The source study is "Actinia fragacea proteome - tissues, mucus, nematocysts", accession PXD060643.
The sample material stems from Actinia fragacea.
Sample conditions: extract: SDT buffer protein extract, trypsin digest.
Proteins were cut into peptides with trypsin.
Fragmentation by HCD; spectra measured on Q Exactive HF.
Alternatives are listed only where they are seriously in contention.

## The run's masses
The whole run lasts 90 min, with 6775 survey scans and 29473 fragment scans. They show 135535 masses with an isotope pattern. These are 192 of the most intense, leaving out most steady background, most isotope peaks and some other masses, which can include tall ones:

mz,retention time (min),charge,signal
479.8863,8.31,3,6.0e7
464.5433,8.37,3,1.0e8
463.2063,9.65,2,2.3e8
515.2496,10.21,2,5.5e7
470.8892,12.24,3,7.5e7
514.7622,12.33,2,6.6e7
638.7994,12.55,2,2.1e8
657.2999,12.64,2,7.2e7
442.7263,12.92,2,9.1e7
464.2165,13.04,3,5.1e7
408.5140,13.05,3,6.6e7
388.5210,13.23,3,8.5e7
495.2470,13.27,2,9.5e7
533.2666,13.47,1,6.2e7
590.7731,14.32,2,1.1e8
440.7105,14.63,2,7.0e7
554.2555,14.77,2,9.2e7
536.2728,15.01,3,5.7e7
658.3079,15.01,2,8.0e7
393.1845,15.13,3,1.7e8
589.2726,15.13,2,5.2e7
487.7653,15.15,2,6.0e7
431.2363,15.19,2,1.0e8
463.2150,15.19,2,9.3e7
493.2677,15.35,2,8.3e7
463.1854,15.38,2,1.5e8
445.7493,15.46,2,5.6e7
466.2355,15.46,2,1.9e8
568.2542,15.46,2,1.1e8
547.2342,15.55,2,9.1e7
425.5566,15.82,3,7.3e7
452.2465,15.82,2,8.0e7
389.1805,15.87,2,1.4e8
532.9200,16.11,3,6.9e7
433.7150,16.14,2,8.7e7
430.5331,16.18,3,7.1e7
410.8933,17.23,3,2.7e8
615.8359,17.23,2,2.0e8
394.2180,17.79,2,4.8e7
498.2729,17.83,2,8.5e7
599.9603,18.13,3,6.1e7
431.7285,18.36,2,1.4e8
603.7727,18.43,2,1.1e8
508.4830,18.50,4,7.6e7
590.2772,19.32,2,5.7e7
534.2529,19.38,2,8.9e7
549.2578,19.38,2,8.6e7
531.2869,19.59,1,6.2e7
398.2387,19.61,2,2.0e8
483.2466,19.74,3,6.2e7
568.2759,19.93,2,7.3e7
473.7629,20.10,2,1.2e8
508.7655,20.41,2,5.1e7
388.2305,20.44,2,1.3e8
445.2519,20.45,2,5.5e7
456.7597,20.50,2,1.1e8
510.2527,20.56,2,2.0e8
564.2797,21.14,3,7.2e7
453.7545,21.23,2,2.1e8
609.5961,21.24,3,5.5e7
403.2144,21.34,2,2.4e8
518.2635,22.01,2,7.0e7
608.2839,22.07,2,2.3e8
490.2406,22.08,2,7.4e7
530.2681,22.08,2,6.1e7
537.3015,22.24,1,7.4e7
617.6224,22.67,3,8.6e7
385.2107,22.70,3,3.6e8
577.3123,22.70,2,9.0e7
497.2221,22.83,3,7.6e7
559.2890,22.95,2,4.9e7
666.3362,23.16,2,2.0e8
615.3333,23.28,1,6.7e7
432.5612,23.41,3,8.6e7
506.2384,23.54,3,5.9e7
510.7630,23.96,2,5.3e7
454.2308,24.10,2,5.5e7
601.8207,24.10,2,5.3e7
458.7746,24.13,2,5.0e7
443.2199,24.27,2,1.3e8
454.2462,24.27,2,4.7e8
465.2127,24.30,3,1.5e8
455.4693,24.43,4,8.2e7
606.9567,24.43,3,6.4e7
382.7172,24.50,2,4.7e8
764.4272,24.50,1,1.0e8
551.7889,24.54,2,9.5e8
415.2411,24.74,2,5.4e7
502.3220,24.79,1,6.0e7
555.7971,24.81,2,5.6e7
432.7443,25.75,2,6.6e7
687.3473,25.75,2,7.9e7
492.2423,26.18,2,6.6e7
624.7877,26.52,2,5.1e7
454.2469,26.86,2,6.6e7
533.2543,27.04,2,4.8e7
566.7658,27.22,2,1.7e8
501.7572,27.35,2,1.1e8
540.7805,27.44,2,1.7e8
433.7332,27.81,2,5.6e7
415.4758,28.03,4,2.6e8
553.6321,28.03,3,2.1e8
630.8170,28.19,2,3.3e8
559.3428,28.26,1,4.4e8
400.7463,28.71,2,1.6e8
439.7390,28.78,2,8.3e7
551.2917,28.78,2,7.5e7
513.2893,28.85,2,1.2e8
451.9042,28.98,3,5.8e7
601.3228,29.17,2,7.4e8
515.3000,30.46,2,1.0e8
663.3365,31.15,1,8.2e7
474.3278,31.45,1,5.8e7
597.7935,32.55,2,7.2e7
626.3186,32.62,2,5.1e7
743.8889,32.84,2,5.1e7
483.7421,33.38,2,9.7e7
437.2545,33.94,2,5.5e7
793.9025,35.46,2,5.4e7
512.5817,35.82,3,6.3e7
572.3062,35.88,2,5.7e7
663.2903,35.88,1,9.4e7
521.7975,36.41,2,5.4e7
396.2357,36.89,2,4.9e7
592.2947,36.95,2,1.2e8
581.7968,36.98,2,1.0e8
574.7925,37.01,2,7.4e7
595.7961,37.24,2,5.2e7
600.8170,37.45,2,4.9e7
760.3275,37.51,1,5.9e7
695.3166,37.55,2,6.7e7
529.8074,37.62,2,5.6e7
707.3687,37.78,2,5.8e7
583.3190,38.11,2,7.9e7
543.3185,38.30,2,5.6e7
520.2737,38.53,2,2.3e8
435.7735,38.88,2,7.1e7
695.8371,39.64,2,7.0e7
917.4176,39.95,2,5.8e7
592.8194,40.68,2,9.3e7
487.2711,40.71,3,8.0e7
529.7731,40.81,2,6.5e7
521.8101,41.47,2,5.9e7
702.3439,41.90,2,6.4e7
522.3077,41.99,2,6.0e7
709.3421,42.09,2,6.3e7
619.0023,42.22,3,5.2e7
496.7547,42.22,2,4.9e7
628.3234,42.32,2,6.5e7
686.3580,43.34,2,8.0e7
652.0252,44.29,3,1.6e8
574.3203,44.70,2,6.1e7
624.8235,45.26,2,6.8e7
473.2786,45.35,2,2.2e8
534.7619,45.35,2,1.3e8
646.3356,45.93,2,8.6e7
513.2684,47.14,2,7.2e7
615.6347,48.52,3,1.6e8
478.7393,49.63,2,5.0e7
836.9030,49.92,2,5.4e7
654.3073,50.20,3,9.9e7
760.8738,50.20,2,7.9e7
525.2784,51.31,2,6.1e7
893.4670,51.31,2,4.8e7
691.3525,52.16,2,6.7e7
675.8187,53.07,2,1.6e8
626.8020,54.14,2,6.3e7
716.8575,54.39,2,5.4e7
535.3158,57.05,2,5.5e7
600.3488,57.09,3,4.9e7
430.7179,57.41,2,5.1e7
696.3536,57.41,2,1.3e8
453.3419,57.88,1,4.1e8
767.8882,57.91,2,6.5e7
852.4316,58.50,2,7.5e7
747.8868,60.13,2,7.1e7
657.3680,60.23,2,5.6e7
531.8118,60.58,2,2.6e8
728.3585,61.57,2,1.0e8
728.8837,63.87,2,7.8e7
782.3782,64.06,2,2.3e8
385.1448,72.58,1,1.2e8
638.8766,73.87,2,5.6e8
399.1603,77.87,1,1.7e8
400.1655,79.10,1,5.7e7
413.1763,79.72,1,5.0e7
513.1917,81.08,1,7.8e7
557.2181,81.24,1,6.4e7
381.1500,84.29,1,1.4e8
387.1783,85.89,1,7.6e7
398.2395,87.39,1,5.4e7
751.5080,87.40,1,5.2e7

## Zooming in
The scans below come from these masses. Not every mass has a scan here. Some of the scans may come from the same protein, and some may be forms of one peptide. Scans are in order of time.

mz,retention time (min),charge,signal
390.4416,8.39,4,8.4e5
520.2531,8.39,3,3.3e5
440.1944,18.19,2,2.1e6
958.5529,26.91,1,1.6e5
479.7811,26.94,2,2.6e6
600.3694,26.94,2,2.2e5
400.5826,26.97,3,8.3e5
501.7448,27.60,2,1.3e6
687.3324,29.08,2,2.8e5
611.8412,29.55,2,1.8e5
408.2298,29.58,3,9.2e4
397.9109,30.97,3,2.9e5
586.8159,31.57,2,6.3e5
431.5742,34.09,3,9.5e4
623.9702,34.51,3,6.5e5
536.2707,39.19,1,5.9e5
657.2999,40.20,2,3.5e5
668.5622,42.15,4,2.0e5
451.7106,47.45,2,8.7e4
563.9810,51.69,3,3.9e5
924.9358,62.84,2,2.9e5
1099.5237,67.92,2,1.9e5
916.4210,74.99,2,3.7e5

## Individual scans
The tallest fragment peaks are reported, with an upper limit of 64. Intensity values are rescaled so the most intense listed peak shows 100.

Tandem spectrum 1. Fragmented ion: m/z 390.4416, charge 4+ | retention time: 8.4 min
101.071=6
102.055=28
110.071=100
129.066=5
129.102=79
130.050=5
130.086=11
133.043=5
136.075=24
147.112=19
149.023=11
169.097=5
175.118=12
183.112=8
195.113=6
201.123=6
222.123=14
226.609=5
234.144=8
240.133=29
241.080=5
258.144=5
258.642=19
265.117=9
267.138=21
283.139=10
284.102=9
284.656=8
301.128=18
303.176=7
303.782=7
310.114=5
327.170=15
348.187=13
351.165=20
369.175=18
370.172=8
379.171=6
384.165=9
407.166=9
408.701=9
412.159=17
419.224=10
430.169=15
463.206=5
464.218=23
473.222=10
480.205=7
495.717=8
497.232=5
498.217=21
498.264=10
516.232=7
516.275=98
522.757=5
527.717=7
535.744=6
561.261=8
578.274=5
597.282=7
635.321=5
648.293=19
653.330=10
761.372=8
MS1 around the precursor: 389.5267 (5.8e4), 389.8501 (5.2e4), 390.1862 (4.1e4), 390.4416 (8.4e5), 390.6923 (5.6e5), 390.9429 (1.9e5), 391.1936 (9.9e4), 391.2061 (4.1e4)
Peptide: QKEEVEYHPANSK
Match confidence: 99%
Protein: Aminopeptidase NAALADL1 (LOC116299362, A0A6P8I5P1, Actinia tenebrosa)
Labelled peaks: 147.112 = y1 | 234.144 = y2 | 348.187 = y3 | 419.224 = y4 | 516.275 = y5 | 258.642 = y5(2+) | 653.330 = y6 | 327.170 = y6(2+) | 408.701 = y7(2+) | 473.222 = y8(2+) | 522.757 = y9(2+) | 129.102 = y1-18 | 130.086 = y1-17 | 498.264 = y5-18 | 635.321 = y6-18 | 464.218 = y8-18(2+) | 578.274 = y10-18(2+) | 240.133 = b2-17 | 369.175 = b3-17 | 497.232 = b4-18 | 498.217 = b4-17 | 597.282 = b5-17 | 101.071 = a1 | 169.097 = int. PA | 258.144 = int. KE | 283.139 = int. PAN | 301.128 = int. YH | 370.172 = int. PANS | 412.159 = int. EYH-18 | 430.169 = int. EYH | 102.055 = imm. E | 110.071 = imm. H | 136.075 = imm. Y

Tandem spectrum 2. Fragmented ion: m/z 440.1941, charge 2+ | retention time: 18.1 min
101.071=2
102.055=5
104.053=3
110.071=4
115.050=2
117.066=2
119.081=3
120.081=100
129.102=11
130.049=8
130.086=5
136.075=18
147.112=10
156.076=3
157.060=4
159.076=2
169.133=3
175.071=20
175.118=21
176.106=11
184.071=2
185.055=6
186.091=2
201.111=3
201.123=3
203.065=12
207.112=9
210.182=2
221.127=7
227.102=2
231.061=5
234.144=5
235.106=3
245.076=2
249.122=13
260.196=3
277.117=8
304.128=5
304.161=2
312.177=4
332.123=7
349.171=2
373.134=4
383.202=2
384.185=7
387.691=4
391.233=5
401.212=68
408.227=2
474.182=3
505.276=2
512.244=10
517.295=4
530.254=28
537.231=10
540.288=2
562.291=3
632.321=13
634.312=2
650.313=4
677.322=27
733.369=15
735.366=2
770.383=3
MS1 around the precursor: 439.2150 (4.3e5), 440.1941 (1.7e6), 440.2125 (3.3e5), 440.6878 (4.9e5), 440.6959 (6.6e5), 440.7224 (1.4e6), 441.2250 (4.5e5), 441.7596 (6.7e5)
Peptide: DSFEPER
Match confidence: 99%
Protein: Uncharacterized protein LOC116296142 (LOC116296142, A0A6P8I5C9, Actinia tenebrosa)
Labelled peaks: 175.118 = y1 | 304.161 = y2 | 401.212 = y3 | 530.254 = y4 | 677.322 = y5 | 203.065 = b2 | 383.202 = y3-18 | 384.185 = y3-17 | 512.244 = y4-18 | 185.055 = b2-18 | 332.123 = b3-18 | 175.071 = a2 | 207.112 = int. SF-28 | 227.102 = int. EP | 235.106 = int. SF | 249.122 = int. FE-28 | 277.117 = int. FE | 102.055 = imm. E | 120.081 = imm. F

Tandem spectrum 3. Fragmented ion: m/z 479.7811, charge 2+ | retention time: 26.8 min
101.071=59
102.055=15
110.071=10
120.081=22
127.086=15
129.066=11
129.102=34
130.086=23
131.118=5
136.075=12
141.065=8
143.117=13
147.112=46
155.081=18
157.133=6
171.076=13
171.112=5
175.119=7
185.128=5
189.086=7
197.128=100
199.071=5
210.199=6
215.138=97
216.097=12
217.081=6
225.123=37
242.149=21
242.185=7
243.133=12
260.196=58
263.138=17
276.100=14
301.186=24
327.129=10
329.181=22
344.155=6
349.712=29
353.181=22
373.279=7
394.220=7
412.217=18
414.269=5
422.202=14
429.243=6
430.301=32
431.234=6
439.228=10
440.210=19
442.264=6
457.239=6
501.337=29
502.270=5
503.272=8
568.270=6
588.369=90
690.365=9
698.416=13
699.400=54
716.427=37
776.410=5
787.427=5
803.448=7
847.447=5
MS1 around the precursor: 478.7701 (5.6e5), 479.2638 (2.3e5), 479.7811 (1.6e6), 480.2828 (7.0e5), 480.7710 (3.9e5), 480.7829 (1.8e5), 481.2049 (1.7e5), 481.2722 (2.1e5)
Peptide: ELQSAGIIK
Match confidence: 99%
Protein: Uncharacterized protein LOC116306425 isoform X1 (LOC116306425, A0A6P8IYU9, Actinia tenebrosa)
Labelled peaks: 147.112 = y1 | 260.196 = y2 | 373.279 = y3 | 430.301 = y4 | 501.337 = y5 | 588.369 = y6 | 716.427 = y7 | 243.133 = b2 | 129.102 = y1-18 | 130.086 = y1-17 | 242.185 = y2-18 | 698.416 = y7-18 | 699.400 = y7-17 | 349.712 = y7-18(2+) | 225.123 = b2-18 | 353.181 = b3-18 | 440.210 = b4-18 | 568.270 = b6-18 | 102.055 = a1 | 215.138 = a2 | 129.066 = int. AG | 143.117 = int. GI-28 | 171.112 = int. GI | 216.097 = int. QS | 242.149 = int. LQ | 329.181 = int. LQS | 344.155 = int. QSAG | 101.071 = imm. Q

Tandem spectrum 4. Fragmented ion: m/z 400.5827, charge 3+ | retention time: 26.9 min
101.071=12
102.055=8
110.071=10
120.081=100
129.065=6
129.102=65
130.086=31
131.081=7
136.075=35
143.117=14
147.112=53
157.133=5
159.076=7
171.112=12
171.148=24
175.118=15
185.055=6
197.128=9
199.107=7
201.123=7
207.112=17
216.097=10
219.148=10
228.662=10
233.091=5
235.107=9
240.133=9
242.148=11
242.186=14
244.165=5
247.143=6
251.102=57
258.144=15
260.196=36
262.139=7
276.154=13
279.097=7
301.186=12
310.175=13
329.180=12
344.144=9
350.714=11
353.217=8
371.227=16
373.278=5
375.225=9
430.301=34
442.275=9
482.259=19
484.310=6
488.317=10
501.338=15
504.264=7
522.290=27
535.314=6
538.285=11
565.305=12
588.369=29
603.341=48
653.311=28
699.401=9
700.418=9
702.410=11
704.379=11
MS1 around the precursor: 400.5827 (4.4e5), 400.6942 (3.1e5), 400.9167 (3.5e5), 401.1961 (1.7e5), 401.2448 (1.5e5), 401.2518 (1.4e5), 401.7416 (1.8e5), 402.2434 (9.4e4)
Compared with scan 3, the neutral mass is about 241.18 Da heavier. Recurring here: scan 3's y1, y2, y3, y4, y5 and y6. Moved by the same mass: that scan's b2 to 484.310 (b4 here).
Peptide: LKELQSAGIIK
Match confidence: 99%
Protein: Uncharacterized protein LOC116306425 isoform X1 (LOC116306425, A0A6P8IYU9, Actinia tenebrosa)
Labelled peaks: 147.112 = y1 | 260.196 = y2 | 373.278 = y3 | 430.301 = y4 | 501.338 = y5 | 588.369 = y6 | 242.186 = b2 | 371.227 = b3 | 484.310 = b4 | 699.401 = b6 | 129.102 = y1-18 | 130.086 = y1-17 | 535.314 = y10-17(2+) | 353.217 = b3-18 | 216.097 = int. SAG | 242.148 = int. AGI | 329.180 = int. LQS | 101.071 = imm. Q | 102.055 = imm. E

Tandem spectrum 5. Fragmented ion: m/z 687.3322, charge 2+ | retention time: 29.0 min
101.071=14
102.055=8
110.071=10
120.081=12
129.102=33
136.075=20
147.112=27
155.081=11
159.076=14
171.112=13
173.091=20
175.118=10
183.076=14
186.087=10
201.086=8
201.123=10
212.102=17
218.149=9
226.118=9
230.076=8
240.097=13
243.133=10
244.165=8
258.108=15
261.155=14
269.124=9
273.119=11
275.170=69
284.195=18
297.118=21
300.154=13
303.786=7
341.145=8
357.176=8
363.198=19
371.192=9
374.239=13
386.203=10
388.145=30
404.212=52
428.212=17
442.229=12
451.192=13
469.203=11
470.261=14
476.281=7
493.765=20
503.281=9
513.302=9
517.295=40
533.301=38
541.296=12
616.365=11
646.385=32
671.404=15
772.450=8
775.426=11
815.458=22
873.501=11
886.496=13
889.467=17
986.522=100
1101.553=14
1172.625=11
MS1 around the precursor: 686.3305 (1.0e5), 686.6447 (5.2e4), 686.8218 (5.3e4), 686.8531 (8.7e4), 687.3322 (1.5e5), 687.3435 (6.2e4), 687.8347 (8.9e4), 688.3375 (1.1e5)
Peptide: TGNDPNELGLSTR
Match confidence: 99%
Protein: Uncharacterized protein LOC116307413 (LOC116307413, A0A6P8J6K9, Actinia tenebrosa)
Labelled peaks: 175.118 = y1 | 363.198 = y3 | 476.281 = y4 | 533.301 = y5 | 646.385 = y6 | 775.426 = y7 | 889.467 = y8 | 986.522 = y9 | 493.765 = y9(2+) | 1101.553 = y10 | 159.076 = b2 | 273.119 = b3 | 388.145 = b4 | 284.195 = int. LGL | 300.154 = int. ELG | 341.145 = int. PNE | 357.176 = int. NEL | 102.055 = imm. E

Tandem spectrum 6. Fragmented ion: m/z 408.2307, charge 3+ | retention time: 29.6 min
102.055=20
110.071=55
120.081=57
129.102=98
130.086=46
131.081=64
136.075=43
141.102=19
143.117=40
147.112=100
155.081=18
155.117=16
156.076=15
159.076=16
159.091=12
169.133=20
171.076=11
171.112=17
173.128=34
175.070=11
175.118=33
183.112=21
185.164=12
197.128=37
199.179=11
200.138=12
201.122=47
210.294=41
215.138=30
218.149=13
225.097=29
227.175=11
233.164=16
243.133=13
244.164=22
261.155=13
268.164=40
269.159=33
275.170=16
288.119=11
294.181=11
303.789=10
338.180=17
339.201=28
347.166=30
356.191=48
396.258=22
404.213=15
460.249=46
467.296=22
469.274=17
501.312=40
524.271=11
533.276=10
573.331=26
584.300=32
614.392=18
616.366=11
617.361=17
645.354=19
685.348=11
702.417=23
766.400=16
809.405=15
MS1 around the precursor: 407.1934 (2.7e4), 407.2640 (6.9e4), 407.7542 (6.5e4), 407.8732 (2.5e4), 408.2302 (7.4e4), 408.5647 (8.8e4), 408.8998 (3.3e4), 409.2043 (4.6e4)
Peptide: KAPVAATDISHL
Match confidence: 99%
Protein: Histone-binding protein N1/N2-like isoform X1 (LOC116293519, A0A6P8HW04, Actinia tenebrosa)
Labelled peaks: 269.159 = y2 | 356.191 = y3 | 469.274 = y4 | 584.300 = y5 | 685.348 = y6 | 200.138 = b2 | 396.258 = b4 | 467.296 = b5 | 338.180 = y3-18 | 809.405 = y8-18 | 183.112 = b2-17 | 261.155 = b6-17(2+) | 110.071 = imm. H

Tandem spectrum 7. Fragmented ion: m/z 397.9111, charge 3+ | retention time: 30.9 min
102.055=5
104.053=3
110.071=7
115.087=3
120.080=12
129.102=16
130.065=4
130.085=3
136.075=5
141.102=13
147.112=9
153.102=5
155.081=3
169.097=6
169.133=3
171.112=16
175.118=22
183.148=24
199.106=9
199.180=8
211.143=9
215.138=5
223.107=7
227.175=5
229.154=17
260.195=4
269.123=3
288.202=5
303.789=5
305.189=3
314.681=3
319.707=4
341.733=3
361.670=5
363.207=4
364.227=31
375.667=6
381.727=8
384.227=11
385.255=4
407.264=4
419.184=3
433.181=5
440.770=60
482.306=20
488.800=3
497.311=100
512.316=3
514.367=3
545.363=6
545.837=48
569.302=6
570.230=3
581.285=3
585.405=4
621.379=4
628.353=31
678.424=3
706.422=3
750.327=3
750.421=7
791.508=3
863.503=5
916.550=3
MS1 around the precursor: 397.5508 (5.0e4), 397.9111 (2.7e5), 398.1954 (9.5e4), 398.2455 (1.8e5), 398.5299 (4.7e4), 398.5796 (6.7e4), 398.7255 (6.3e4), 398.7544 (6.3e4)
Peptide: TPLLERPPLR
Match confidence: 99%
Protein: Uncharacterized protein LOC116288380 (LOC116288380, A0A6P8H6A4, Actinia tenebrosa)
Labelled peaks: 175.118 = y1 | 288.202 = y2 | 385.255 = y3 | 482.306 = y4 | 319.707 = y5(2+) | 384.227 = y6(2+) | 440.770 = y7(2+) | 497.311 = y8(2+) | 545.837 = y9(2+) | 364.227 = y9(3+) | 199.106 = b2 | 621.379 = y5-17 | 750.421 = y6-17 | 863.503 = y7-17 | 488.800 = y8-17(2+) | 407.264 = b4-18 | 171.112 = a2 | 183.148 = int. PL-28 | 199.180 = int. LL-28 | 211.143 = int. PL | 227.175 = int. LL | 512.316 = int. LLER | 706.422 = int. PLLERP | 102.055 = imm. E

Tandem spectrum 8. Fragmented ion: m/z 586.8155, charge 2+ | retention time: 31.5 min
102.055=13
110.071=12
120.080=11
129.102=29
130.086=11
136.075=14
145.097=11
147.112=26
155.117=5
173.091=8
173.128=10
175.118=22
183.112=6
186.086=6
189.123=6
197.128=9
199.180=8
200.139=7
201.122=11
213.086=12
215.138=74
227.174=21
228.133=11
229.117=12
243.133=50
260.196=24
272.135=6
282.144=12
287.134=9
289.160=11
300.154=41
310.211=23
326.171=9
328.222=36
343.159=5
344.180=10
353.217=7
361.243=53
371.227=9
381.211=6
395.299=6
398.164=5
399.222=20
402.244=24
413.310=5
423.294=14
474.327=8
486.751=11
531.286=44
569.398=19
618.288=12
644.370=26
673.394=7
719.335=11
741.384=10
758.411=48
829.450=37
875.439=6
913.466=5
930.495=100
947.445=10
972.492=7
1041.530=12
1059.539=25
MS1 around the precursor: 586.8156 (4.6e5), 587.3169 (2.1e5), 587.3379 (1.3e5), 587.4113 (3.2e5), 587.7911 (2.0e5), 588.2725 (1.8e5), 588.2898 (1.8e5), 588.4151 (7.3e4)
Peptide: IETANIEINR
Match confidence: 99%
Protein: Transforming acidic coiled-coil-containing protein 3-like (LOC116291270, A0A6P8HD01, Actinia tenebrosa)
Labelled peaks: 175.118 = y1 | 289.160 = y2 | 402.244 = y3 | 531.286 = y4 | 644.370 = y5 | 758.411 = y6 | 829.450 = y7 | 930.495 = y8 | 1059.539 = y9 | 243.133 = b2 | 344.180 = b3 | 272.135 = y2-17 | 741.384 = y6-17 | 913.466 = y8-17 | 1041.530 = y9-18 | 326.171 = b3-18 | 215.138 = a2 | 145.097 = int. TA-28 | 173.091 = int. TA | 186.086 = int. AN | 200.139 = int. NI-28 | 228.133 = int. NI | 287.134 = int. TAN | 102.055 = imm. E

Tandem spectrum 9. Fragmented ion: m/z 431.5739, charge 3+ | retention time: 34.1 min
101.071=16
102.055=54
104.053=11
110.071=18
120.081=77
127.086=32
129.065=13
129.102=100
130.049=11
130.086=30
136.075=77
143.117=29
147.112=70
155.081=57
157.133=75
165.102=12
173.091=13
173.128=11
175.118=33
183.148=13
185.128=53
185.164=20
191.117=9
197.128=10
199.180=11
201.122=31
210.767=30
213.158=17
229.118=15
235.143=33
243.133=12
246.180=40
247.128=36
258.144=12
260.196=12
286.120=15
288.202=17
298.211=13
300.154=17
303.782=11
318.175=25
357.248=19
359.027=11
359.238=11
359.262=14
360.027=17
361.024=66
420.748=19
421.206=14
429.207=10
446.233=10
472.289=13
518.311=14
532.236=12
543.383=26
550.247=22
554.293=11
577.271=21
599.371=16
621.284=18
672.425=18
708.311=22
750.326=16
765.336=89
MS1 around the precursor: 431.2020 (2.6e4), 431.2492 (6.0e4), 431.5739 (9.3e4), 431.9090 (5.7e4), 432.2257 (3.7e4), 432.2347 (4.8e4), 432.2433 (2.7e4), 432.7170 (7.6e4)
Peptide: KEYEAELALVK
Match confidence: 99%
Protein: ATP synthase subunit d, mitochondrial (LOC116302693, A0A6P8ILQ7, Actinia tenebrosa)
Labelled peaks: 147.112 = y1 | 246.180 = y2 | 359.262 = y3 | 543.383 = y5 | 672.425 = y6 | 258.144 = b2 | 421.206 = b3 | 550.247 = b4 | 621.284 = b5 | 750.326 = b6 | 129.102 = y1-18 | 130.086 = y1-17 | 532.236 = b4-18 | 298.211 = int. LAL | 102.055 = imm. E | 136.075 = imm. Y

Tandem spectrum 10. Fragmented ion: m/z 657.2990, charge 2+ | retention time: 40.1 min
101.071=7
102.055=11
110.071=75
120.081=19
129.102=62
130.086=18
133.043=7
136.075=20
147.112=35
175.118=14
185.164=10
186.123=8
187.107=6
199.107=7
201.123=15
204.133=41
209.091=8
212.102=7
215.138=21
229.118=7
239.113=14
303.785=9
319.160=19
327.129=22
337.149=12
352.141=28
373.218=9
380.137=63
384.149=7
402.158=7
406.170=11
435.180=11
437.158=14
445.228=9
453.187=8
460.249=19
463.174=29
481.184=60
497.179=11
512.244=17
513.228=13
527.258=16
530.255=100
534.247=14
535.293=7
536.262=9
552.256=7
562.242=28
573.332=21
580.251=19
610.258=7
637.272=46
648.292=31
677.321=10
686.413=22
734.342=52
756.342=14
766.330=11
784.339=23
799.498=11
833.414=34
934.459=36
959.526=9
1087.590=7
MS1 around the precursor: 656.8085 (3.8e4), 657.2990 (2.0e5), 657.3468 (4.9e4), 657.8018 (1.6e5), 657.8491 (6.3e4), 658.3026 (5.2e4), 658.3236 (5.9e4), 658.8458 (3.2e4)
Peptide: C(pyrocam)VHTVGFPNDGK
Match confidence: 75%
Competing matches: another sequence or form [25%]
Protein: phosphoenolpyruvate carboxykinase (GTP) (LOC116303070, A0A6P8IMW7, Actinia tenebrosa), if the peptide is right
Labelled peaks: 147.112 = y1 | 204.133 = y2 | 319.160 = y3 | 530.255 = y5 | 677.321 = y6 | 734.342 = y7 | 833.414 = y8 | 934.459 = y9 | 536.262 = y10(2+) | 380.137 = b3 | 481.184 = b4 | 580.251 = b5 | 637.272 = b6 | 784.339 = b7 | 129.102 = y1-18 | 130.086 = y1-17 | 186.123 = y2-18 | 187.107 = y2-17 | 512.244 = y5-18 | 513.228 = y5-17 | 527.258 = y10-18(2+) | 463.174 = b4-18 | 562.242 = b5-18 | 766.330 = b7-18 | 352.141 = a3 | 453.187 = a4 | 552.256 = a5 | 756.342 = a7 | 648.292 = precursor-18(2+) | 201.123 = int. TV | 212.102 = int. PN | 239.113 = int. HT | 327.129 = int. PND | 384.149 = int. PNDG | 110.071 = imm. H | 120.081 = imm. F

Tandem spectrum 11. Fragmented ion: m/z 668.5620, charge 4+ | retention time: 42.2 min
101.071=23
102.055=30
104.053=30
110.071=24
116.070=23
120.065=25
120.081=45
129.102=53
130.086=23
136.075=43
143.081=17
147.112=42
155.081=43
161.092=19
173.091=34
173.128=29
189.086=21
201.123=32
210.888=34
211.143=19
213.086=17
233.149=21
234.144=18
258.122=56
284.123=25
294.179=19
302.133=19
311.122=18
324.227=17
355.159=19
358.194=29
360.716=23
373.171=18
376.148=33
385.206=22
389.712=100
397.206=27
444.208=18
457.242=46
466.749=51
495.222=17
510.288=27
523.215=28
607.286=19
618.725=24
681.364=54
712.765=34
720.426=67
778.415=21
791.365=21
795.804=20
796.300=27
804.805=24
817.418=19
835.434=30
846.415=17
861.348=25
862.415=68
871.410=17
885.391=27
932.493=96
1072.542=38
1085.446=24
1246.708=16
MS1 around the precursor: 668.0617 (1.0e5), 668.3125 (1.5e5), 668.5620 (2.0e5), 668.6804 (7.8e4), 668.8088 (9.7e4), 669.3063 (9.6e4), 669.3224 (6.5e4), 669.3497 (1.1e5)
Peptide: STAQDNHSDESHDPSLVEPLLYSK selected as M+2
Match confidence: 90%
Protein: Transforming acidic coiled-coil-containing protein 3-like (LOC116291270, A0A6P8HD01, Actinia tenebrosa)
Labelled peaks: 147.112 = y1 | 234.144 = y2 | 397.206 = y3 | 510.288 = y4 | 720.426 = y6 | 360.716 = y6(2+) | 189.086 = b2 | 712.765 = b13(2+) | 804.805 = b15(2+) | 861.348 = b16(2+) | 129.102 = y1-18 | 130.086 = y1-17 | 795.804 = b15-18(2+) | 796.300 = b15-17(2+) | 161.092 = a2 | 324.227 = int. PLL | 101.071 = imm. Q | 102.055 = imm. E | 110.071 = imm. H | 136.075 = imm. Y

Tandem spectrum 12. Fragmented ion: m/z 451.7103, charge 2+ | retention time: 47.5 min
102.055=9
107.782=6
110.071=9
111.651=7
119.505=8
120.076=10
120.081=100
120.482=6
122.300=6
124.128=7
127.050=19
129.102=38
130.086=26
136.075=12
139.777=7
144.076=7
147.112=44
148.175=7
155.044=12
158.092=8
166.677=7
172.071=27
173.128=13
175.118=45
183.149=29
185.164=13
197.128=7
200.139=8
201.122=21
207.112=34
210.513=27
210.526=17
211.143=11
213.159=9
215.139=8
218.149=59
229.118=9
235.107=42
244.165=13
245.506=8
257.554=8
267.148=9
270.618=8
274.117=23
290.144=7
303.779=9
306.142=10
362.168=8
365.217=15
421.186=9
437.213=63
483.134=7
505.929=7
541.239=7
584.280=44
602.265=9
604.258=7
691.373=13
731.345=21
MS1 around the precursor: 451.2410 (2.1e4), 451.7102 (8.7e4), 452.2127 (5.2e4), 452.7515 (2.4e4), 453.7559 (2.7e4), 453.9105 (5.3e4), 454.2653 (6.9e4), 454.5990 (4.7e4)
Peptide: GNFFFDR
Match confidence: 98%
Protein: BTB/POZ domain-containing protein KCTD21-like (LOC116300765, A0A6P8IFM8, Actinia tenebrosa)
Labelled peaks: 175.118 = y1 | 290.144 = y2 | 437.213 = y3 | 584.280 = y4 | 731.345 = y5 | 172.071 = b2 | 158.092 = y1-17 | 155.044 = b2-17 | 144.076 = a2 | 120.081 = imm. F

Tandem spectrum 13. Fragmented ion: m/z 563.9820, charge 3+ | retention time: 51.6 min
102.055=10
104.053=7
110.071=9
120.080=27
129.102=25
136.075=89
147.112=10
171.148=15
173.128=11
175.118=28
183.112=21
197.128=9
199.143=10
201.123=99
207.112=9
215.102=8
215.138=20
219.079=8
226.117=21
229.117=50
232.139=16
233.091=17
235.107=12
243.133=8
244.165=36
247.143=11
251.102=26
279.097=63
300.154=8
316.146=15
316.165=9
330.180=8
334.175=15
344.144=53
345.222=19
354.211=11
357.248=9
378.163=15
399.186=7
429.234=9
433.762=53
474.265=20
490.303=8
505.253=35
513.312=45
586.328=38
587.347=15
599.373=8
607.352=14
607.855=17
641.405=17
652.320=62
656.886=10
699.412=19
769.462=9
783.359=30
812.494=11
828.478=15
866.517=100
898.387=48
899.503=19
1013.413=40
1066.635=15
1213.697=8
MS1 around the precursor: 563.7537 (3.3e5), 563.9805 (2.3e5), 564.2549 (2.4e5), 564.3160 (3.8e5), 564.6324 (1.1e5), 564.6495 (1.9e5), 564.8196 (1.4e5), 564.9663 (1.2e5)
Peptide: YDVVFSLPQKPGLAR
Match confidence: 99%
Protein: Aminopeptidase NAALADL1 (LOC116299362, A0A6P8I5P1, Actinia tenebrosa)
Labelled peaks: 175.118 = y1 | 513.312 = y5 | 641.405 = y6 | 769.462 = y7 | 866.517 = y8 | 433.762 = y8(2+) | 490.303 = y9(2+) | 1066.635 = y10 | 1213.697 = y11 | 607.352 = y11(2+) | 656.886 = y12(2+) | 279.097 = b2 | 378.163 = b3 | 251.102 = a2 | 316.165 = int. VFS-18 | 334.175 = int. VFS | 354.211 = int. PQK | 120.080 = imm. F | 136.075 = imm. Y | 607.855 = y11(2+) isotope

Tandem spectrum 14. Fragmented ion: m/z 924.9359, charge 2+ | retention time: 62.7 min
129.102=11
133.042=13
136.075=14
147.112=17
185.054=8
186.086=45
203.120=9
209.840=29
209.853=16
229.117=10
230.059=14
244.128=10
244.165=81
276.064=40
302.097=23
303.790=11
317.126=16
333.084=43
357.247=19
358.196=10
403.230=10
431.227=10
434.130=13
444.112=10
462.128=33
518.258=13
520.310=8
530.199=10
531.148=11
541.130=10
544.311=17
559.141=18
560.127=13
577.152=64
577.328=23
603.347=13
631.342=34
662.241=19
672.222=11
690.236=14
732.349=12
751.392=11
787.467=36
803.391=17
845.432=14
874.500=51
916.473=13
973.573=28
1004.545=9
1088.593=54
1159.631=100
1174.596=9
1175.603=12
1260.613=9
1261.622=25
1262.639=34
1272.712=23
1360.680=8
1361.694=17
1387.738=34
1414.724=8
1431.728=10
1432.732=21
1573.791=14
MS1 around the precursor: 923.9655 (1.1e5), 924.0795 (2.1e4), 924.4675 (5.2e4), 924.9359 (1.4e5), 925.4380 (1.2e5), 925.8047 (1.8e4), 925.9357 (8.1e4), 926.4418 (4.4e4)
Peptide: C(cam)DGEDLADVSPIGYIPK
Match confidence: 99%
Protein: phosphoenolpyruvate carboxykinase (GTP) (LOC116303070, A0A6P8IMW7, Actinia tenebrosa)
Labelled peaks: 147.112 = y1 | 244.165 = y2 | 357.247 = y3 | 520.310 = y4 | 577.328 = y5 | 787.467 = y7 | 874.500 = y8 | 973.573 = y9 | 1088.593 = y10 | 1159.631 = y11 | 1272.712 = y12 | 1387.738 = y13 | 1573.791 = y15 | 276.064 = b2 | 333.084 = b3 | 462.128 = b4 | 577.152 = b5 | 690.236 = b6 | 129.102 = y1-18 | 444.112 = b4-18 | 559.141 = b5-18 | 672.222 = b6-18 | 133.042 = a1 | 434.130 = a4 | 662.241 = a6 | 229.117 = int. DL | 302.097 = int. DGE | 431.227 = int. PIGY | 544.311 = int. PIGYI | 136.075 = imm. Y

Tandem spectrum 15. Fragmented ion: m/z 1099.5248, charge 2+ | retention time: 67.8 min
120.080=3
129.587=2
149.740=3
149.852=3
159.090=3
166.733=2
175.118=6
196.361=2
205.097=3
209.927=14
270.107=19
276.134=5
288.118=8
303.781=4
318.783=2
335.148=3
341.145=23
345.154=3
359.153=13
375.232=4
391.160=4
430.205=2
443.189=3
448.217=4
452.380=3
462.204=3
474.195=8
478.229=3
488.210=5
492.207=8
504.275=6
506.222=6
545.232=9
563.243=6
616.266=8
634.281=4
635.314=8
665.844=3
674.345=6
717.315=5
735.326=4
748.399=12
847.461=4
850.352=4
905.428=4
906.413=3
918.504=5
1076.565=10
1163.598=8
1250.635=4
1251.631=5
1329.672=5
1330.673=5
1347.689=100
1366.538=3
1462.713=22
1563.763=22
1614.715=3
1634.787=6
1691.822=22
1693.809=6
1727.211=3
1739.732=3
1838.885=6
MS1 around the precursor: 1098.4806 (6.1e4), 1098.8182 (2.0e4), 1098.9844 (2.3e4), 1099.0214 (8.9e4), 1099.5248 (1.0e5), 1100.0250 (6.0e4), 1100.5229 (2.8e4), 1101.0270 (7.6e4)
Peptide: DATAFGATN(deam)PSSGTAVLMETVR selected as M+1
Match confidence: 90%
Protein: Aminopeptidase NAALADL1 (LOC116299362, A0A6P8I5P1, Actinia tenebrosa)
Labelled peaks: 175.118 = y1 | 375.232 = y3 | 504.275 = y4 | 635.314 = y5 | 748.399 = y6 | 847.461 = y7 | 918.504 = y8 | 1076.565 = y10 | 1163.598 = y11 | 1250.635 = y12 | 1347.689 = y13 | 674.345 = y13(2+) | 1462.713 = y14 | 1563.763 = y15 | 1634.787 = y16 | 1691.822 = y17 | 1838.885 = y18 | 288.118 = b3 | 359.153 = b4 | 506.222 = b5 | 563.243 = b6 | 634.281 = b7 | 735.326 = b8 | 850.352 = b9 | 1329.672 = y13-18 | 1330.673 = y13-17 | 270.107 = b3-18 | 341.145 = b4-18 | 488.210 = b5-18 | 545.232 = b6-18 | 616.266 = b7-18 | 717.315 = b8-18 | 478.229 = a5 | 205.097 = int. FG | 276.134 = int. AFG | 120.080 = imm. F | 1251.631 = y12 isotope

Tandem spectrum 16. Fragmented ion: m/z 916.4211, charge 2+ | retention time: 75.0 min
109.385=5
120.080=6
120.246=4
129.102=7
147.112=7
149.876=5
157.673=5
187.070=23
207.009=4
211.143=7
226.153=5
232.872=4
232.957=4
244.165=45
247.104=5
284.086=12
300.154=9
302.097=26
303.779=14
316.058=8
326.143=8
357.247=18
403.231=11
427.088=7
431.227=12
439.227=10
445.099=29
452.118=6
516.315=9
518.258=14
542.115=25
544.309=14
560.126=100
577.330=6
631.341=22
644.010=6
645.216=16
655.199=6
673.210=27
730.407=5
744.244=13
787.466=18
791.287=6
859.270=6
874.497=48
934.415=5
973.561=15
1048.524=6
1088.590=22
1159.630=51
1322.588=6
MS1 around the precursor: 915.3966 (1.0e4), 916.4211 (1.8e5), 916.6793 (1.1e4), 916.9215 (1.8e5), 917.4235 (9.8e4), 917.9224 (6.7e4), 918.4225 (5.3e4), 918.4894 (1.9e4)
Against scan 14, the neutral mass is about 17.03 Da lighter. Recurring here: that scan's y2, y3, y5, y7, y8, y9, y10 and y11. Moved by the same mass: scan 14's b3 to 316.058, b4 to 445.099, b5 to 560.126, b6 to 673.210.
Peptide: C(pyrocam)DGEDLADVSPIGYIPK
Match confidence: 70%
Competing matches: another sequence or form [30%]
Protein: phosphoenolpyruvate carboxykinase (GTP) (LOC116303070, A0A6P8IMW7, Actinia tenebrosa), if the peptide is right
Labelled peaks: 147.112 = y1 | 244.165 = y2 | 357.247 = y3 | 577.330 = y5 | 787.466 = y7 | 874.497 = y8 | 973.561 = y9 | 1088.590 = y10 | 1159.630 = y11 | 316.058 = b3 | 445.099 = b4 | 560.126 = b5 | 673.210 = b6 | 744.244 = b7 | 859.270 = b8 | 129.102 = y1-18 | 226.153 = y2-18 | 427.088 = b4-18 | 542.115 = b5-18 | 655.199 = b6-18 | 645.216 = a6 | 187.070 = int. GE | 211.143 = int. PI | 284.086 = int. DGE-18 | 300.154 = int. DLA | 302.097 = int. DGE | 431.227 = int. PIGY | 544.309 = int. PIGYI

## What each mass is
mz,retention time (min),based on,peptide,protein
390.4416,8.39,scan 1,QKEEVEYHPANSK,Aminopeptidase NAALADL1 (A0A6P8I5P1)
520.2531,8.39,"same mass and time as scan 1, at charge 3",QKEEVEYHPANSK,Aminopeptidase NAALADL1 (A0A6P8I5P1)
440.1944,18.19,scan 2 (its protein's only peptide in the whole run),DSFEPER,Uncharacterized protein LOC116296142 (A0A6P8I5C9) (rests on one peptide)
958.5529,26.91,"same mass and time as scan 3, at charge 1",ELQSAGIIK,Uncharacterized protein LOC116306425 isoform X1 (A0A6P8IYU9)
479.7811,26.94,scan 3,ELQSAGIIK,Uncharacterized protein LOC116306425 isoform X1 (A0A6P8IYU9)
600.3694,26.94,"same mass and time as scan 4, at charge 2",LKELQSAGIIK,Uncharacterized protein LOC116306425 isoform X1 (A0A6P8IYU9)
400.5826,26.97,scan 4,LKELQSAGIIK,Uncharacterized protein LOC116306425 isoform X1 (A0A6P8IYU9)
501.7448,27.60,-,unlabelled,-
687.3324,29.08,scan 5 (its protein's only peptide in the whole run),TGNDPNELGLSTR,Uncharacterized protein LOC116307413 (A0A6P8J6K9) (rests on one peptide)
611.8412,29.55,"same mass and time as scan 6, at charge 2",KAPVAATDISHL,Histone-binding protein N1/N2-like isoform X1 (A0A6P8HW04)
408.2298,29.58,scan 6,KAPVAATDISHL,Histone-binding protein N1/N2-like isoform X1 (A0A6P8HW04)
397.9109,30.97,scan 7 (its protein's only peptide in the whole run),TPLLERPPLR,Uncharacterized protein LOC116288380 (A0A6P8H6A4) (rests on one peptide)
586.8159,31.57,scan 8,IETANIEINR,Transforming acidic coiled-coil-containing protein 3-like (A0A6P8HD01)
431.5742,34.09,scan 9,KEYEAELALVK,"ATP synthase subunit d, mitochondrial (A0A6P8ILQ7)"
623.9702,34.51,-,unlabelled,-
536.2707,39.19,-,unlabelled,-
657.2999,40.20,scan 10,C(pyrocam)VHTVGFPNDGK (uncertain),"phosphoenolpyruvate carboxykinase (GTP) (A0A6P8IMW7), if the peptide is right"
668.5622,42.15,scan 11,STAQDNHSDESHDPSLVEPLLYSK selected as M+2,Transforming acidic coiled-coil-containing protein 3-like (A0A6P8HD01)
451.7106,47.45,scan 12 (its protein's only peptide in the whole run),GNFFFDR,BTB/POZ domain-containing protein KCTD21-like (A0A6P8IFM8) (rests on one peptide)
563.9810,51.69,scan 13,YDVVFSLPQKPGLAR,Aminopeptidase NAALADL1 (A0A6P8I5P1)
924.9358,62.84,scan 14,C(cam)DGEDLADVSPIGYIPK,phosphoenolpyruvate carboxykinase (GTP) (A0A6P8IMW7)
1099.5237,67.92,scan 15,DATAFGATN(deam)PSSGTAVLMETVR selected as M+1,Aminopeptidase NAALADL1 (A0A6P8I5P1)
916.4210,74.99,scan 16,C(pyrocam)DGEDLADVSPIGYIPK (uncertain),"phosphoenolpyruvate carboxykinase (GTP) (A0A6P8IMW7), if the peptide is right"

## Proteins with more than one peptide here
- Scans 1, 13 and 15: 3 peptides of Aminopeptidase NAALADL1 (LOC116299362, A0A6P8I5P1, Actinia tenebrosa). These scans cover residues 16-28, 135-149 and 392-413 of its 758 residues.
- Scans 3 and 4: 2 peptides of Uncharacterized protein LOC116306425 isoform X1 (LOC116306425, A0A6P8IYU9, Actinia tenebrosa). These scans cover residues 758-768 of its 1278 residues.
- Scans 8 and 11: 2 peptides of Transforming acidic coiled-coil-containing protein 3-like (LOC116291270, A0A6P8HD01, Actinia tenebrosa). These scans cover residues 622-645 and 801-810 of its 865 residues.